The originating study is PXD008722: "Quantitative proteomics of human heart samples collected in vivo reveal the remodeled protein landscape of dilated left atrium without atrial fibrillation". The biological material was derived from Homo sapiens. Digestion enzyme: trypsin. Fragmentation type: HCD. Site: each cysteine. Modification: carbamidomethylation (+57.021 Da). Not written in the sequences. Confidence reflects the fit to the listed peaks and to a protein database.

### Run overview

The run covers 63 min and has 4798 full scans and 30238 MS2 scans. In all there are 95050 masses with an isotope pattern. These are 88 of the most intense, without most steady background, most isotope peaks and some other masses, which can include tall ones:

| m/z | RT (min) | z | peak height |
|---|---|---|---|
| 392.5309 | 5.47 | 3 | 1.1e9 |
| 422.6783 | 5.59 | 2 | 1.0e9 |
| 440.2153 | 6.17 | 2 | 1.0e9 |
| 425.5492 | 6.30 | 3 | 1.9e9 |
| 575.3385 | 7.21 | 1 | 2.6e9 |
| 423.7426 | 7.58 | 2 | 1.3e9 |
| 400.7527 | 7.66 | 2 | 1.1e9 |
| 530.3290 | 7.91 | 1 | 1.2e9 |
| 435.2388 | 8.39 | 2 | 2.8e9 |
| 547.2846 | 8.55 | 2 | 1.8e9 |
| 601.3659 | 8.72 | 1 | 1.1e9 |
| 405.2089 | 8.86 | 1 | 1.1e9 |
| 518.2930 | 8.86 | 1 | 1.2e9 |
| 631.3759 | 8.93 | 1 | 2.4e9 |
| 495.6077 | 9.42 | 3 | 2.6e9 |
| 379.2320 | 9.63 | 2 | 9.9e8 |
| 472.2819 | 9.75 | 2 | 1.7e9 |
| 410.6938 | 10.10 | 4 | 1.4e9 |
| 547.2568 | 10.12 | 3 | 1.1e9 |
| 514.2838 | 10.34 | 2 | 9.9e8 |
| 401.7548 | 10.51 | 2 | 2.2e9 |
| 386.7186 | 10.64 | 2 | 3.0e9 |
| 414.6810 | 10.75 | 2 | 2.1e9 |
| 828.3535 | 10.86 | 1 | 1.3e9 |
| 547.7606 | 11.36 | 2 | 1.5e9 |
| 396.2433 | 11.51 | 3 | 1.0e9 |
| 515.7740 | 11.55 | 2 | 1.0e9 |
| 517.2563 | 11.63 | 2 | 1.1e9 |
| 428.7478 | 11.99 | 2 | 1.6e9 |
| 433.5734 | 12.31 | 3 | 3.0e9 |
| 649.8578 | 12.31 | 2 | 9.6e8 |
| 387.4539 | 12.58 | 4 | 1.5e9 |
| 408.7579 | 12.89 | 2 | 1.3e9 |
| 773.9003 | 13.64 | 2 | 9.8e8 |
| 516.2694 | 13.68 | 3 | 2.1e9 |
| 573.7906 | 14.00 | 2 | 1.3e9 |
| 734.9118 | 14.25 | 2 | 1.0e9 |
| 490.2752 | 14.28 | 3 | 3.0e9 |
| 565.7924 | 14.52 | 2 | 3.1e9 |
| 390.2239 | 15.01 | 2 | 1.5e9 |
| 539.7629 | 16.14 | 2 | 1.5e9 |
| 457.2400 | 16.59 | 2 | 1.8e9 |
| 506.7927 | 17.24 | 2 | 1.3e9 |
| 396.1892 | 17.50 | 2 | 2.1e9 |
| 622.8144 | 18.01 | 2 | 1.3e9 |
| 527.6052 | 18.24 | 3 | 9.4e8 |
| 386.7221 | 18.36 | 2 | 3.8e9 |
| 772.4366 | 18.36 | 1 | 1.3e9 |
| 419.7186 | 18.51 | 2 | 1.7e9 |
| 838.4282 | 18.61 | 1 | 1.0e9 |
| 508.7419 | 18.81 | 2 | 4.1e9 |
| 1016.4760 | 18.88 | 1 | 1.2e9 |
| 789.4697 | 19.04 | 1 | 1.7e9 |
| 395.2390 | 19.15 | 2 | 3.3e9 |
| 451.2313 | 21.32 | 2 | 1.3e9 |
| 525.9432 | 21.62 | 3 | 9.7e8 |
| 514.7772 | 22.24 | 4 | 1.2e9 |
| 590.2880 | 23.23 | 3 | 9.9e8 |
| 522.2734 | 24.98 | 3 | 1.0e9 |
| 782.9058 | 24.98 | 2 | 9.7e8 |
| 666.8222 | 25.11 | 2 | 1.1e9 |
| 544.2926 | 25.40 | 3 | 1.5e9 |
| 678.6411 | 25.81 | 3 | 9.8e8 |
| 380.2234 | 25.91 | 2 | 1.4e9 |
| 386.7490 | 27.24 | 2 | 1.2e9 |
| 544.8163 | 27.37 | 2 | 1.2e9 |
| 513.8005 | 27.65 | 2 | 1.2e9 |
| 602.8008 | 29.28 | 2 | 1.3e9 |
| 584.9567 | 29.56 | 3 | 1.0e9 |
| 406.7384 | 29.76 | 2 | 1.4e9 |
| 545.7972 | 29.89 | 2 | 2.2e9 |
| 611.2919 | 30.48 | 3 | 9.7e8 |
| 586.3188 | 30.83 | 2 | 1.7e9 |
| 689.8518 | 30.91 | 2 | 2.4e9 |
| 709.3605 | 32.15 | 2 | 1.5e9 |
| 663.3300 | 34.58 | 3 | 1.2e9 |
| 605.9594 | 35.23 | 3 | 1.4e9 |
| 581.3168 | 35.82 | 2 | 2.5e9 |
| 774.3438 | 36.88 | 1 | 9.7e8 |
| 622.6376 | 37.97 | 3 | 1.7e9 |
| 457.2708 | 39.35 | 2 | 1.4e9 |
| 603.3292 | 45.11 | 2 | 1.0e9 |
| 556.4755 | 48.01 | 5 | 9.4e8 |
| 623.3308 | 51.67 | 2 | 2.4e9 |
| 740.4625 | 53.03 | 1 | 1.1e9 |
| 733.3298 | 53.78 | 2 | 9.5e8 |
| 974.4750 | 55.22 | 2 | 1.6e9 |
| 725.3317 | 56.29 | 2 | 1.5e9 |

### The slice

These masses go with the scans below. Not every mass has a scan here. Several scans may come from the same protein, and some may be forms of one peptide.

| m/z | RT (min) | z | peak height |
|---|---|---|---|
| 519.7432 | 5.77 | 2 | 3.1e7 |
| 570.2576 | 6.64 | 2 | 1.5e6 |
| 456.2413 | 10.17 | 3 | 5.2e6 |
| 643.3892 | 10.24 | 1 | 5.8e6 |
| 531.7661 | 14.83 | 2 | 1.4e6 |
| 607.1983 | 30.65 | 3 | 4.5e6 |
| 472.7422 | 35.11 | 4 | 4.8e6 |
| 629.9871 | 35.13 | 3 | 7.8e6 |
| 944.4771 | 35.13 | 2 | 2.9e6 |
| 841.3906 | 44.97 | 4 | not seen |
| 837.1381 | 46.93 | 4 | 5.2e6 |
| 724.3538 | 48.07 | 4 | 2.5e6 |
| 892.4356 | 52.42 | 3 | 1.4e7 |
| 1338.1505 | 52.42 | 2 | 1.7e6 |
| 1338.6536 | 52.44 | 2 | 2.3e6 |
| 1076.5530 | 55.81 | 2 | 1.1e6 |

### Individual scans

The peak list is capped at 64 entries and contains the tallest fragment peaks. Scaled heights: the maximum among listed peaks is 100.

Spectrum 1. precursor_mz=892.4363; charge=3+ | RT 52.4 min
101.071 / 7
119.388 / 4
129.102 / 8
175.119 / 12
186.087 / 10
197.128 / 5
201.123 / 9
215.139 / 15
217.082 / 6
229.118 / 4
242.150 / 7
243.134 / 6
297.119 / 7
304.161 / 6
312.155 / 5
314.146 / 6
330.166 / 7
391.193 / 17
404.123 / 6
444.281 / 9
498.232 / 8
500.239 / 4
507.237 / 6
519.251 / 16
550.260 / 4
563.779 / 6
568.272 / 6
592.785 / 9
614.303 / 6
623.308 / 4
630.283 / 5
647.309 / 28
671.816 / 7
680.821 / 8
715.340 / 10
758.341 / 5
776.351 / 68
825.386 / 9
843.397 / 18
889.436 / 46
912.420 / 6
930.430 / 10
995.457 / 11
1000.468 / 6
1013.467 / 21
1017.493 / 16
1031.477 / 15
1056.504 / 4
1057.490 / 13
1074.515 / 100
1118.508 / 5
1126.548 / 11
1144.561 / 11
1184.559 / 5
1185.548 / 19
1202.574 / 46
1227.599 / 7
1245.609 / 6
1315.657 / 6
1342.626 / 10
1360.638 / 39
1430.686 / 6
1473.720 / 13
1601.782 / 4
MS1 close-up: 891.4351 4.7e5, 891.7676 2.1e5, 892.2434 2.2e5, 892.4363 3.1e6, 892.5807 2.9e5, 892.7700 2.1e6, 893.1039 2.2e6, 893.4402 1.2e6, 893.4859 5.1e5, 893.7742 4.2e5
Top candidate: EITSHFQSTLTDIQGQIEQQSER [secure]
Protein: Beta-taxilin (TXLNB, Q8N3L3)
Identified fragments: y1 175.119, y2 304.161, y3 391.193, y4 519.251, y5 647.309, y6 776.351, y7 889.436, y8 1017.493, y9 1074.515, y10 1202.574, y11 1315.657, y12 1430.686, b2 243.134, b5 568.272, b6 715.340, b7 843.397, b8 930.430, b9 1031.477, b10 1144.561, b11 1245.609, b11++ 623.308, b12 1360.638, b12++ 680.821, b13 1473.720, b14 1601.782, y5-NH3 630.283, y6-H2O 758.341, y8-NH3 1000.468, y9-H2O 1056.504, y9-NH3 1057.490, y10-H2O 1184.559, y10-NH3 1185.548, y10-H2O++ 592.785, b5-H2O 550.260, b7-H2O 825.386, b8-H2O 912.420, b9-H2O 1013.467, b9-H2O++ 507.237, b10-H2O 1126.548, b10-H2O++ 563.779, b11-H2O 1227.599, b11-H2O++ 614.303, b12-H2O 1342.626, b12-H2O++ 671.816, a2 215.139, int. QG 186.087, int. DI-CO 201.123, int. TD 217.082, int. DI 229.118, int. IQ 242.150, int. LTD-H2O 312.155, int. QGQ 314.146, int. LTD 330.166, imm(Q) 101.071

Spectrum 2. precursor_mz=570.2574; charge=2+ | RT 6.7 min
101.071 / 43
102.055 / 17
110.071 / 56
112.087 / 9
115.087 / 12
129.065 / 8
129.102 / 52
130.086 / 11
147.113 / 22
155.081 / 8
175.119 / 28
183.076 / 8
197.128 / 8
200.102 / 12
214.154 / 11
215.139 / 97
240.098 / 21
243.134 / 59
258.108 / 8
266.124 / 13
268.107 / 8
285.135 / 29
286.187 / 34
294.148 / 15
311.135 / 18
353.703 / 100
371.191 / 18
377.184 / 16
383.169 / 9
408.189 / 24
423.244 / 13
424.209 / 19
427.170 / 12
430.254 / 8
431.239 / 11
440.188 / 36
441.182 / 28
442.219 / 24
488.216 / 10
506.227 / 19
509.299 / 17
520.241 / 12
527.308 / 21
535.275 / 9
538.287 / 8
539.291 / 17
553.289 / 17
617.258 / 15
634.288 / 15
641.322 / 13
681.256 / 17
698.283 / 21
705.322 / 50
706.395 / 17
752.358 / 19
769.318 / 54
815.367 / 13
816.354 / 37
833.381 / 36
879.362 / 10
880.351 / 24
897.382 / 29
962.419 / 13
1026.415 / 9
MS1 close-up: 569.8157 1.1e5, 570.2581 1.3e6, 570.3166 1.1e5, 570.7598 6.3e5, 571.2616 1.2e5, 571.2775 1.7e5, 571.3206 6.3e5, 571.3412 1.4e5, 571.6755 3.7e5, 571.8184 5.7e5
Top candidate: LEQAQEM(+15.99)M(+15.99)K [secure]
Protein: Beta-taxilin (TXLNB, Q8N3L3)
Identified fragments: y1 147.113, y2 294.148, y3 441.182, y5 698.283, y6 769.318, y7 897.382, y8 1026.415, b2 243.134, b3 371.191, y1-H2O 129.102, y1-NH3 130.086, y3-CH4SO 377.184, y4-CH4SO 506.227, y5-CH4SO 634.288, y5-NH3 681.256, y6-CH4SO 705.322, y7-CH4SO 833.381, y7-H2O 879.362, y7-NH3 880.351, y7-H2O++ 440.188, y8-CH4SO 962.419, a2 215.139, imm(Q) 101.071, imm(E) 102.055

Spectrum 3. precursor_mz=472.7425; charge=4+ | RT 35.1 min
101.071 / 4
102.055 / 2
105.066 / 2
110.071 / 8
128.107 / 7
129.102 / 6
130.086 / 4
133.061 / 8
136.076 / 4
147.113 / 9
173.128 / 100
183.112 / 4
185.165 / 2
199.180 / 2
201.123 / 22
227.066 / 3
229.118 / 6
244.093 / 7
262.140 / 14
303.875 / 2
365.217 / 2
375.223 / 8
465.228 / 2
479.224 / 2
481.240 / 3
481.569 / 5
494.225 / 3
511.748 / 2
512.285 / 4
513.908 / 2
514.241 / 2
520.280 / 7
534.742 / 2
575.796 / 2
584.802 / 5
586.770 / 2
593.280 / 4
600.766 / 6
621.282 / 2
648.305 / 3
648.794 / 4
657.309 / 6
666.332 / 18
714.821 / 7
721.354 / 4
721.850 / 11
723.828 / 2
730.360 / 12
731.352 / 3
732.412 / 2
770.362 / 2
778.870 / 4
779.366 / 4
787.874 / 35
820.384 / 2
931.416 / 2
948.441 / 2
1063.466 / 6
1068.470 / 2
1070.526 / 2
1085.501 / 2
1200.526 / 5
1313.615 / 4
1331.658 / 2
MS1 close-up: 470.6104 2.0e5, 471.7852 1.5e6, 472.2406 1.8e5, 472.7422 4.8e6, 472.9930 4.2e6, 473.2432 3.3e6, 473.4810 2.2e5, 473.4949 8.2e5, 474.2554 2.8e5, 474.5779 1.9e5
Top candidate: SIIDQYELREEHLDK [secure]
Protein: Beta-taxilin (TXLNB, Q8N3L3)
Identified fragments: y1 147.113, y2 262.140, y3 375.223, y4 512.285, y6 770.362, y8++ 520.280, y9++ 584.802, y10 1331.658, y10++ 666.332, y11++ 730.360, y12++ 787.874, b2 201.123, y1-H2O 129.102, y1-NH3 130.086, y9-H2O++ 575.796, y11-H2O++ 721.354, y11-NH3++ 721.850, y12-H2O++ 778.870, y12-NH3++ 779.366, b2-H2O 183.112, a2 173.128, int. ID 229.118, int. DQ 244.093, imm(Q) 101.071, imm(E) 102.055, imm(H) 110.071, imm(Y) 136.076

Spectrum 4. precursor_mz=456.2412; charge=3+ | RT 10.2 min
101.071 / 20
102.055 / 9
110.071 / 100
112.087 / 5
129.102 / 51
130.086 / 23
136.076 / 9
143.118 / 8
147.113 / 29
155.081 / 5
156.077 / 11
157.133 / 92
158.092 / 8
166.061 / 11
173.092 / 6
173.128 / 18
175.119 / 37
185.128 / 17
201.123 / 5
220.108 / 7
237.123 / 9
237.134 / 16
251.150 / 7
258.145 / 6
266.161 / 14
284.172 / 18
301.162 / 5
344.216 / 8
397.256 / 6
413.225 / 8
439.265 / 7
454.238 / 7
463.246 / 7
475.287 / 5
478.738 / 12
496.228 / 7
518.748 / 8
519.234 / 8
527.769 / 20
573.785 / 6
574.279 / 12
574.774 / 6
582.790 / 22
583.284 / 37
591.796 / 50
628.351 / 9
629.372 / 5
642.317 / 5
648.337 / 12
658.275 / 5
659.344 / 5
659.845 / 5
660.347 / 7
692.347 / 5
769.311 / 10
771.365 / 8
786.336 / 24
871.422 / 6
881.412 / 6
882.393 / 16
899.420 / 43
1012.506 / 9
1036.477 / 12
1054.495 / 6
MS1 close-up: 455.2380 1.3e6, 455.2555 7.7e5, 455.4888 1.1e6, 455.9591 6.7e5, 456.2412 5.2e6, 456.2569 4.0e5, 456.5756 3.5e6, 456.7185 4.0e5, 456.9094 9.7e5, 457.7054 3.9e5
Top candidate: ALQEERNELHK [secure]
Protein: Beta-taxilin (TXLNB, Q8N3L3)
Identified fragments: y1 147.113, y2 284.172, y3 397.256, y7++ 463.246, y8++ 527.769, y9++ 591.796, y10++ 648.337, b2 185.128, y1-H2O 129.102, y1-NH3 130.086, y2-H2O 266.161, y7-H2O++ 454.238, y9-H2O++ 582.790, y9-NH3++ 583.284, a2 157.133, int. LH 251.150, imm(Q) 101.071, imm(E) 102.055, imm(H) 110.071, imm(R-NH3) 112.087

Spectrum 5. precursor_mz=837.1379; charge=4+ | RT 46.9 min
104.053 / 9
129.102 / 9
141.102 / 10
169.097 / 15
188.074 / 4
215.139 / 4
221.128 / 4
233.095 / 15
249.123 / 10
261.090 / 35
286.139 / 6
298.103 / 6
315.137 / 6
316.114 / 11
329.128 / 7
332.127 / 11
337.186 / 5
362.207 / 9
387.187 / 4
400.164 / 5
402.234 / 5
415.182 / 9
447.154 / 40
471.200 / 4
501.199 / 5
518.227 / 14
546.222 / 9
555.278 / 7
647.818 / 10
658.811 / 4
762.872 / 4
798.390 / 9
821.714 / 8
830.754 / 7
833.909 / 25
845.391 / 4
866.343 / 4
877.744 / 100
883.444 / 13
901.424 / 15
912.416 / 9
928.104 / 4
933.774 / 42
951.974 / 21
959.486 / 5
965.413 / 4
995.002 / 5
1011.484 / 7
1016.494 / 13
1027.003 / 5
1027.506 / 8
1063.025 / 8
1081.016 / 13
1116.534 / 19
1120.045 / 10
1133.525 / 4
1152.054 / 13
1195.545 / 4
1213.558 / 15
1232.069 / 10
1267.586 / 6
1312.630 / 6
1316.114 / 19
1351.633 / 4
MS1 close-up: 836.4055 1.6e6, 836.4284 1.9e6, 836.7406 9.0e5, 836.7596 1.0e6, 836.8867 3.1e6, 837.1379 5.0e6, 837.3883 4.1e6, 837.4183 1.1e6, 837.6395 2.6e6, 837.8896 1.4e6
Top candidate: MEADVPAPACAAEEHVAAMVPACEPSRQPPR with an M+1 precursor [secure]
Protein: Beta-taxilin (TXLNB, Q8N3L3)
Identified fragments: y11++ 647.818, y13++ 762.872, y14++ 798.390, y15++ 833.909, y16++ 883.444, y17++ 951.974, y18++ 1016.494, y19++ 1081.016, y20++ 1116.534, y21++ 1152.054, y22++ 1232.069, y22+++ 821.714, y23++ 1267.586, y23+++ 845.391, y24++ 1316.114, y24+++ 877.744, y25++ 1351.633, y25+++ 901.424, y26+++ 933.774, b2 261.090, b3 332.127, b4 447.154, b5 546.222, a2 233.095, a5 518.227, int. PA-CO 141.102, int. PA 169.097, int. ADV 286.139, int. EAD-H2O 298.103, int. EAD 316.114, int. PAC 329.128, int. PAPA 337.186, int. APAC 400.164, int. EADV 415.182, int. PACAA 471.200, imm(M) 104.053

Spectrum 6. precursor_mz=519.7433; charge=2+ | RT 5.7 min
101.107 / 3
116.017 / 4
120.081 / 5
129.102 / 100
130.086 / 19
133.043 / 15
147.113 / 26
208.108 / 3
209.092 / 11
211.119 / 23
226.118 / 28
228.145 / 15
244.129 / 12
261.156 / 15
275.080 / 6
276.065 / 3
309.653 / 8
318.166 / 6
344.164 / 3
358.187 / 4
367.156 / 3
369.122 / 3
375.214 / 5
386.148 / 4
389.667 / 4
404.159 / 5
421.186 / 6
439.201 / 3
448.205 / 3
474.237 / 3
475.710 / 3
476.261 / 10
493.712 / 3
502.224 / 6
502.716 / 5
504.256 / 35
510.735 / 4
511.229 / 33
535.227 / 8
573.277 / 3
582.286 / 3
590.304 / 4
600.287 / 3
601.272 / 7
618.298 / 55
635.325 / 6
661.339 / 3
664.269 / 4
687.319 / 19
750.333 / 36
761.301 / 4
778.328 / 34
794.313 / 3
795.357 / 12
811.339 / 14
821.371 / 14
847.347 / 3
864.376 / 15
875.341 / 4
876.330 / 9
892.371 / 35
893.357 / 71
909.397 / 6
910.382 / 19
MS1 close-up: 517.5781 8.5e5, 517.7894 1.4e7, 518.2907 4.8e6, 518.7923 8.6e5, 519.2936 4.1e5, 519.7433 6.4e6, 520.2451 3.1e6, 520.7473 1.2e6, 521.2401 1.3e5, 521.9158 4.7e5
Top candidate: ARFENCNK [secure]
Protein: Beta-taxilin (TXLNB, Q8N3L3)
Identified fragments: y1 147.113, y2 261.156, y3 421.186, y4 535.227, y5 664.269, y6 811.339, b2 228.145, b3 375.214, b4 504.256, b5 618.298, b5++ 309.653, b6 778.328, b6++ 389.667, b7 892.371, y1-H2O 129.102, y1-NH3 130.086, y2-NH3 244.129, y3-NH3 404.159, y6-NH3 794.313, y7-NH3++ 475.710, b2-NH3 211.119, b3-NH3 358.187, b5-H2O 600.287, b5-NH3 601.272, b6-NH3 761.301, b7-NH3 875.341, a4 476.261, a5 590.304, a6 750.333, a7 864.376, prec-H2O++ 510.735, prec-NH3++ 511.229, int. NC 275.080, imm(K) 101.107, imm(F) 120.081, imm(C(cam)) 133.043

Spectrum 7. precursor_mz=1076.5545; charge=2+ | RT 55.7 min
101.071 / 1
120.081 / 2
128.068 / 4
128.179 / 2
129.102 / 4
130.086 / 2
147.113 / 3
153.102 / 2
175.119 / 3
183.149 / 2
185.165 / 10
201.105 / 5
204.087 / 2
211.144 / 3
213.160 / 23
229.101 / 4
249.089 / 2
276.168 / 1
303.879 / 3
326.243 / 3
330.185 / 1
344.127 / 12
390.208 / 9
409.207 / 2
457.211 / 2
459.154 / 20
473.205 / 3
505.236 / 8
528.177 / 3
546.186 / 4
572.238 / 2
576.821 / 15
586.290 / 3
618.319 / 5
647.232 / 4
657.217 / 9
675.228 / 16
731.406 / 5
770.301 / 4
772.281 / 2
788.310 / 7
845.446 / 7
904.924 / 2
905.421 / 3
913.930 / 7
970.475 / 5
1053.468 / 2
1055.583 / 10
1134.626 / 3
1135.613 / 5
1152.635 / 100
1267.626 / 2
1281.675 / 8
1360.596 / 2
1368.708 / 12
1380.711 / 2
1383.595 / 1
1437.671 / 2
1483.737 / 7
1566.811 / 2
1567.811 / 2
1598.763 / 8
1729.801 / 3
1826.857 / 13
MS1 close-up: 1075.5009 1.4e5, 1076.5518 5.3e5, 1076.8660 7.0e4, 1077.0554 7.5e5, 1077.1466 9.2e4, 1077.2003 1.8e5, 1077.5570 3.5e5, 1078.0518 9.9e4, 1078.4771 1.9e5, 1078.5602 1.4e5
Top candidate: LVLPMDDSEPPLNLLDNTR [secure]
Protein: Sodium/hydrogen exchanger 6 (SLC9A6, Q92581)
Identified fragments: y1 175.119, y2 276.168, y3 390.208, y4 505.236, y5 618.319, y6 731.406, y7 845.446, y9 1055.583, y10 1152.635, y10++ 576.821, y11 1281.675, y12 1368.708, y13 1483.737, y14 1598.763, y15 1729.801, y16 1826.857, y16++ 913.930, y17++ 970.475, b2 213.160, b3 326.243, y10-H2O 1134.626, y10-NH3 1135.613, y16-H2O++ 904.924, y16-NH3++ 905.421, a2 185.165, int. LP-CO 183.149, int. PM-CO 201.105, int. LP 211.144, int. PM 229.101, int. PMD 344.127, int. LPMD 457.211, int. PMDD 459.154, int. PMDDS 546.186, int. PMDDSE 675.228

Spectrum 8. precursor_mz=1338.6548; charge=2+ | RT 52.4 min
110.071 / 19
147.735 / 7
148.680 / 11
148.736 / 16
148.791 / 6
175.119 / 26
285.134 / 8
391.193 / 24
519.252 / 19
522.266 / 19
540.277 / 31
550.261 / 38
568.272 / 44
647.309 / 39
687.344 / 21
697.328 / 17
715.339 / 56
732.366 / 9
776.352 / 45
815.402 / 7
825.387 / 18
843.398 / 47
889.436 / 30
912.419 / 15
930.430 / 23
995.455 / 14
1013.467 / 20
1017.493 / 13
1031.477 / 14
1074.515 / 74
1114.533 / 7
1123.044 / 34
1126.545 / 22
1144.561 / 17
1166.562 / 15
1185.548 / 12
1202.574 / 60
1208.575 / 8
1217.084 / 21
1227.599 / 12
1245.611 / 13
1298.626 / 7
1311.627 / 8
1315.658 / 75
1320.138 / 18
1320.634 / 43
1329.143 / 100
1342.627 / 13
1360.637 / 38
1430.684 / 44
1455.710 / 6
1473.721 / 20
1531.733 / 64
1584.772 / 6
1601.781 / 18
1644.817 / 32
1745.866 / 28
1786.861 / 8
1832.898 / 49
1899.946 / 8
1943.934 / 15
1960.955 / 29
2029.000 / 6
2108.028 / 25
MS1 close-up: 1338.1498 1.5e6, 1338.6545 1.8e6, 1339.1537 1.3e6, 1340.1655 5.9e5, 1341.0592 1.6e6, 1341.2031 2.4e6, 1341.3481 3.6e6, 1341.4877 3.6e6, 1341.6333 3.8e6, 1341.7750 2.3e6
Top candidate: EITSHFQSTLTDIQGQIEQQSER with an M+1 precursor [secure]
Protein: Beta-taxilin (TXLNB, Q8N3L3)
Identified fragments: y1 175.119, y3 391.193, y4 519.252, y5 647.309, y6 776.352, y7 889.436, y8 1017.493, y9 1074.515, y10 1202.574, y11 1315.658, y12 1430.684, y13 1531.733, y14 1644.817, y15 1745.866, y16 1832.898, y17 1960.955, y18 2108.028, y19++ 1123.044, y20++ 1166.562, y21++ 1217.084, b5 568.272, b6 715.339, b7 843.398, b8 930.430, b9 1031.477, b10 1144.561, b11 1245.611, b12 1360.637, b13 1473.721, b14 1601.781, b16 1786.861, b17 1899.946, b18 2029.000, y10-NH3 1185.548, y11-NH3 1298.626, y17-NH3 1943.934, y19-NH3++ 1114.533, y21-NH3++ 1208.575, b5-H2O 550.261, b6-H2O 697.328, b7-H2O 825.387, b8-H2O 912.419, b9-H2O 1013.467, b10-H2O 1126.545, b11-H2O 1227.599, b12-H2O 1342.627, b13-H2O 1455.710, a5 540.277, a6 687.344, a7 815.402, prec-H2O++ 1329.143, int. HF 285.134, imm(H) 110.071

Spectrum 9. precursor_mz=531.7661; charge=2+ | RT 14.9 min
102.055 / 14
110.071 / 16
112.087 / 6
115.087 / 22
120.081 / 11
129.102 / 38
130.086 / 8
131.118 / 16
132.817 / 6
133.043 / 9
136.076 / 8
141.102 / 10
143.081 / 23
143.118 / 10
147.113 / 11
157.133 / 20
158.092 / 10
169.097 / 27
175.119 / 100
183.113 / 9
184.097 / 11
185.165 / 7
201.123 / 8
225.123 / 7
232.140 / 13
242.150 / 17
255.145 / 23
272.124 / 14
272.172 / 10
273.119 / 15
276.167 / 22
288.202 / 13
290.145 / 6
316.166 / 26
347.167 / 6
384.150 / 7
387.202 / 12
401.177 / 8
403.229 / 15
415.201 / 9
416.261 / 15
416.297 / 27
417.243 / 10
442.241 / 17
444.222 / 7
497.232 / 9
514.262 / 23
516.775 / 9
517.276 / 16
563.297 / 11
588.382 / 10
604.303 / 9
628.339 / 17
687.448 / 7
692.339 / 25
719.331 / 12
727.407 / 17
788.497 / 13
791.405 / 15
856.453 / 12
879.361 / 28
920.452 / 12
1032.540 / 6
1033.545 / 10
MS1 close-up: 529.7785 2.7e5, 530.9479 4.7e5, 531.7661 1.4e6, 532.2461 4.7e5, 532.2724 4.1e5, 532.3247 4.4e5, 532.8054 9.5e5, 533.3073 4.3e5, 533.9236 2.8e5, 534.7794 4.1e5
Top candidate: AAEVEM(+15.99)QLR [secure]
Protein: EH domain-binding protein 1-like protein 1 (EHBP1L1, Q8N3D4)
Identified fragments: y1 175.119, y2 288.202, y3 416.261, y4 563.297, y5 692.339, y6 791.405, y7 920.452, b2 143.081, b3 272.124, y1-NH3 158.092, y5-CH4SO 628.339, y6-CH4SO 727.407, y6-H2O++ 387.202, y7-CH4SO 856.453, a2 115.087, imm(E) 102.055, imm(R-NH3) 112.087

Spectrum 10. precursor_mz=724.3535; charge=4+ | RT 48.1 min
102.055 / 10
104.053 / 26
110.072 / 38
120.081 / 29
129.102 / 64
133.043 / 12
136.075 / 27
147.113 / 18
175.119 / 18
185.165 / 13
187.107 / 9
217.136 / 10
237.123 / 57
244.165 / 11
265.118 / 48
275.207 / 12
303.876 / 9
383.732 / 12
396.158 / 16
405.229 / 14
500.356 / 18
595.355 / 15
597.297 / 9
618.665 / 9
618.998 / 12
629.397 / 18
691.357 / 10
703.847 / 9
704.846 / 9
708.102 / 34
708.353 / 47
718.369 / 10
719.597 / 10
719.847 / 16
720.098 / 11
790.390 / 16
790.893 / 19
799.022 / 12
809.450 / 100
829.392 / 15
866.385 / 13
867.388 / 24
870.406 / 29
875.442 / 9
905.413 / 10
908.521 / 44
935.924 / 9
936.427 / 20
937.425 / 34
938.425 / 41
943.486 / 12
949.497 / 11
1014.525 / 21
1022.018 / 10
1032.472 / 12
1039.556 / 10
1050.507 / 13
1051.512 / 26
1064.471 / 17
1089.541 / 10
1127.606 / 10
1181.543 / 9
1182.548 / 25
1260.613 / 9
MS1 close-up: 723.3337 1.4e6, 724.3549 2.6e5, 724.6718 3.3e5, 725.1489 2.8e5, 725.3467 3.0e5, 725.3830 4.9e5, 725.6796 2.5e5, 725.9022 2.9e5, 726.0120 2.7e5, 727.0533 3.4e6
Top candidate: RFM(+15.99)GNSSEDALDRELAFGDHELVIR with an M+1 precursor [uncertain]
Protein: Sodium/hydrogen exchanger 6 (SLC9A6, Q92581), if the peptide is right
Identified fragments: y1 175.119, y4 500.356, y5 629.397, y6++ 383.732, y16+++ 618.665, b19++ 1064.471, y12-NH3++ 691.357, prec-CH4SO++++ 708.102, prec-H2O++++ 719.597, prec-NH3++++ 719.847, imm(E) 102.055, imm(M) 104.053, imm(H) 110.072, imm(F) 120.081, y16+++ isotope 618.998, prec-CH4SO++++ isotope 708.353, prec-NH3++++ isotope 720.098

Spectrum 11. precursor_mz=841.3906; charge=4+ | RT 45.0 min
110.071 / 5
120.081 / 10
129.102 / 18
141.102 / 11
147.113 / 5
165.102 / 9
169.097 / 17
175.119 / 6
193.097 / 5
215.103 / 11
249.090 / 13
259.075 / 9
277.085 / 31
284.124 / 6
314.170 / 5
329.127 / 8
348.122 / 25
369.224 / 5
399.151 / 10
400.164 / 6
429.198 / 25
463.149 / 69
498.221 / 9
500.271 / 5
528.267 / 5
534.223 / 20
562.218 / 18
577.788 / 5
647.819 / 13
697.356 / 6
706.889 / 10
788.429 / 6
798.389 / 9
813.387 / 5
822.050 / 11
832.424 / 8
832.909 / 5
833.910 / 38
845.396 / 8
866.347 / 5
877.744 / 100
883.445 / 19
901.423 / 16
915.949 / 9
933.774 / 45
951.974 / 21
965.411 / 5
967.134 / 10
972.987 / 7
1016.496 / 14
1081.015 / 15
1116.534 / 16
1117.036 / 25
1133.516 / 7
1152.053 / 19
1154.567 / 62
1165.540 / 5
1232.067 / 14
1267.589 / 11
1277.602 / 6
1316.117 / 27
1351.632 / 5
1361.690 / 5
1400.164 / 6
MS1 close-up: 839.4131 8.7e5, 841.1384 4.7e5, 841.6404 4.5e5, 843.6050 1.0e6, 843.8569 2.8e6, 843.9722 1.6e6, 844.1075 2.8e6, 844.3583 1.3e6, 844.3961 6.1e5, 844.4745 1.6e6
Top candidate: M(+15.99)EADVPAPACAAEEHVAAMVPACEPSRQPPR with an M+2 precursor [secure]
Protein: Beta-taxilin (TXLNB, Q8N3L3)
Identified fragments: y1 175.119, y3 369.224, y11++ 647.819, y12++ 697.356, y14++ 798.389, y15++ 833.910, y16++ 883.445, y17++ 951.974, y18++ 1016.496, y19++ 1081.015, y20++ 1116.534, y21++ 1152.053, y22++ 1232.067, y23++ 1267.589, y23+++ 845.396, y24++ 1316.117, y24+++ 877.744, y25++ 1351.632, y25+++ 901.423, y26++ 1400.164, y26+++ 933.774, b2 277.085, b3 348.122, b4 463.149, b5 562.218, y11-NH3 1277.602, b2-H2O 259.075, b3-CH4SO 284.124, b4-CH4SO 399.151, b5-CH4SO 498.221, a2 249.090, a5 534.223, int. PA-CO 141.102, int. PA 169.097, int. DV 215.103, int. PAC 329.127, int. APAC 400.164, imm(H) 110.071, y20++ isotope 1117.036

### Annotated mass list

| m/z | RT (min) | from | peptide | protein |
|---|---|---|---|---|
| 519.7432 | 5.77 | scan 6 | ARFENCNK | TXLNB |
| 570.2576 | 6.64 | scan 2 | LEQAQEM(+15.99)M(+15.99)K | TXLNB |
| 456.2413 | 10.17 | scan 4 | ALQEERNELHK | TXLNB |
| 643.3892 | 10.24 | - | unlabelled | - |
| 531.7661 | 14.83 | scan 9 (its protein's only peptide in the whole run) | AAEVEM(+15.99)QLR | EHBP1L1 (rests on one peptide) |
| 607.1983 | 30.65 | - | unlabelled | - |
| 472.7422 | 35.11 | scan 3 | SIIDQYELREEHLDK | TXLNB |
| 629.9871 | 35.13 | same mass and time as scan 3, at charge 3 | SIIDQYELREEHLDK | TXLNB |
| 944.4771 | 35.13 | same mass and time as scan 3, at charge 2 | SIIDQYELREEHLDK | TXLNB |
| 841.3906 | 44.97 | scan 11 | M(+15.99)EADVPAPACAAEEHVAAMVPACEPSRQPPR with an M+2 precursor | TXLNB |
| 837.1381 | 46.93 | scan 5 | MEADVPAPACAAEEHVAAMVPACEPSRQPPR with an M+1 precursor | TXLNB |
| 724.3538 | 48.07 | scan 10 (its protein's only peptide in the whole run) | RFM(+15.99)GNSSEDALDRELAFGDHELVIR with an M+1 precursor (uncertain) | SLC9A6, if the peptide is right (rests on one peptide) |
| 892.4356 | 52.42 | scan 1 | EITSHFQSTLTDIQGQIEQQSER | TXLNB |
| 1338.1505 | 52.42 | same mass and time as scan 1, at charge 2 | EITSHFQSTLTDIQGQIEQQSER | TXLNB |
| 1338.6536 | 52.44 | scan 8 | EITSHFQSTLTDIQGQIEQQSER with an M+1 precursor | TXLNB |
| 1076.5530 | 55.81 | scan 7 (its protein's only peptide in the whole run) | LVLPMDDSEPPLNLLDNTR | SLC9A6 (rests on one peptide) |

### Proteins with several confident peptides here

- Scans 1, 2, 3, 4, 5, 6, 8 and 11: 6 peptides of Beta-taxilin (TXLNB, Q8N3L3). These scans cover residues 245-267, 284-298, 314-322, 407-414, 446-456 and 626-656 of its 684 residues.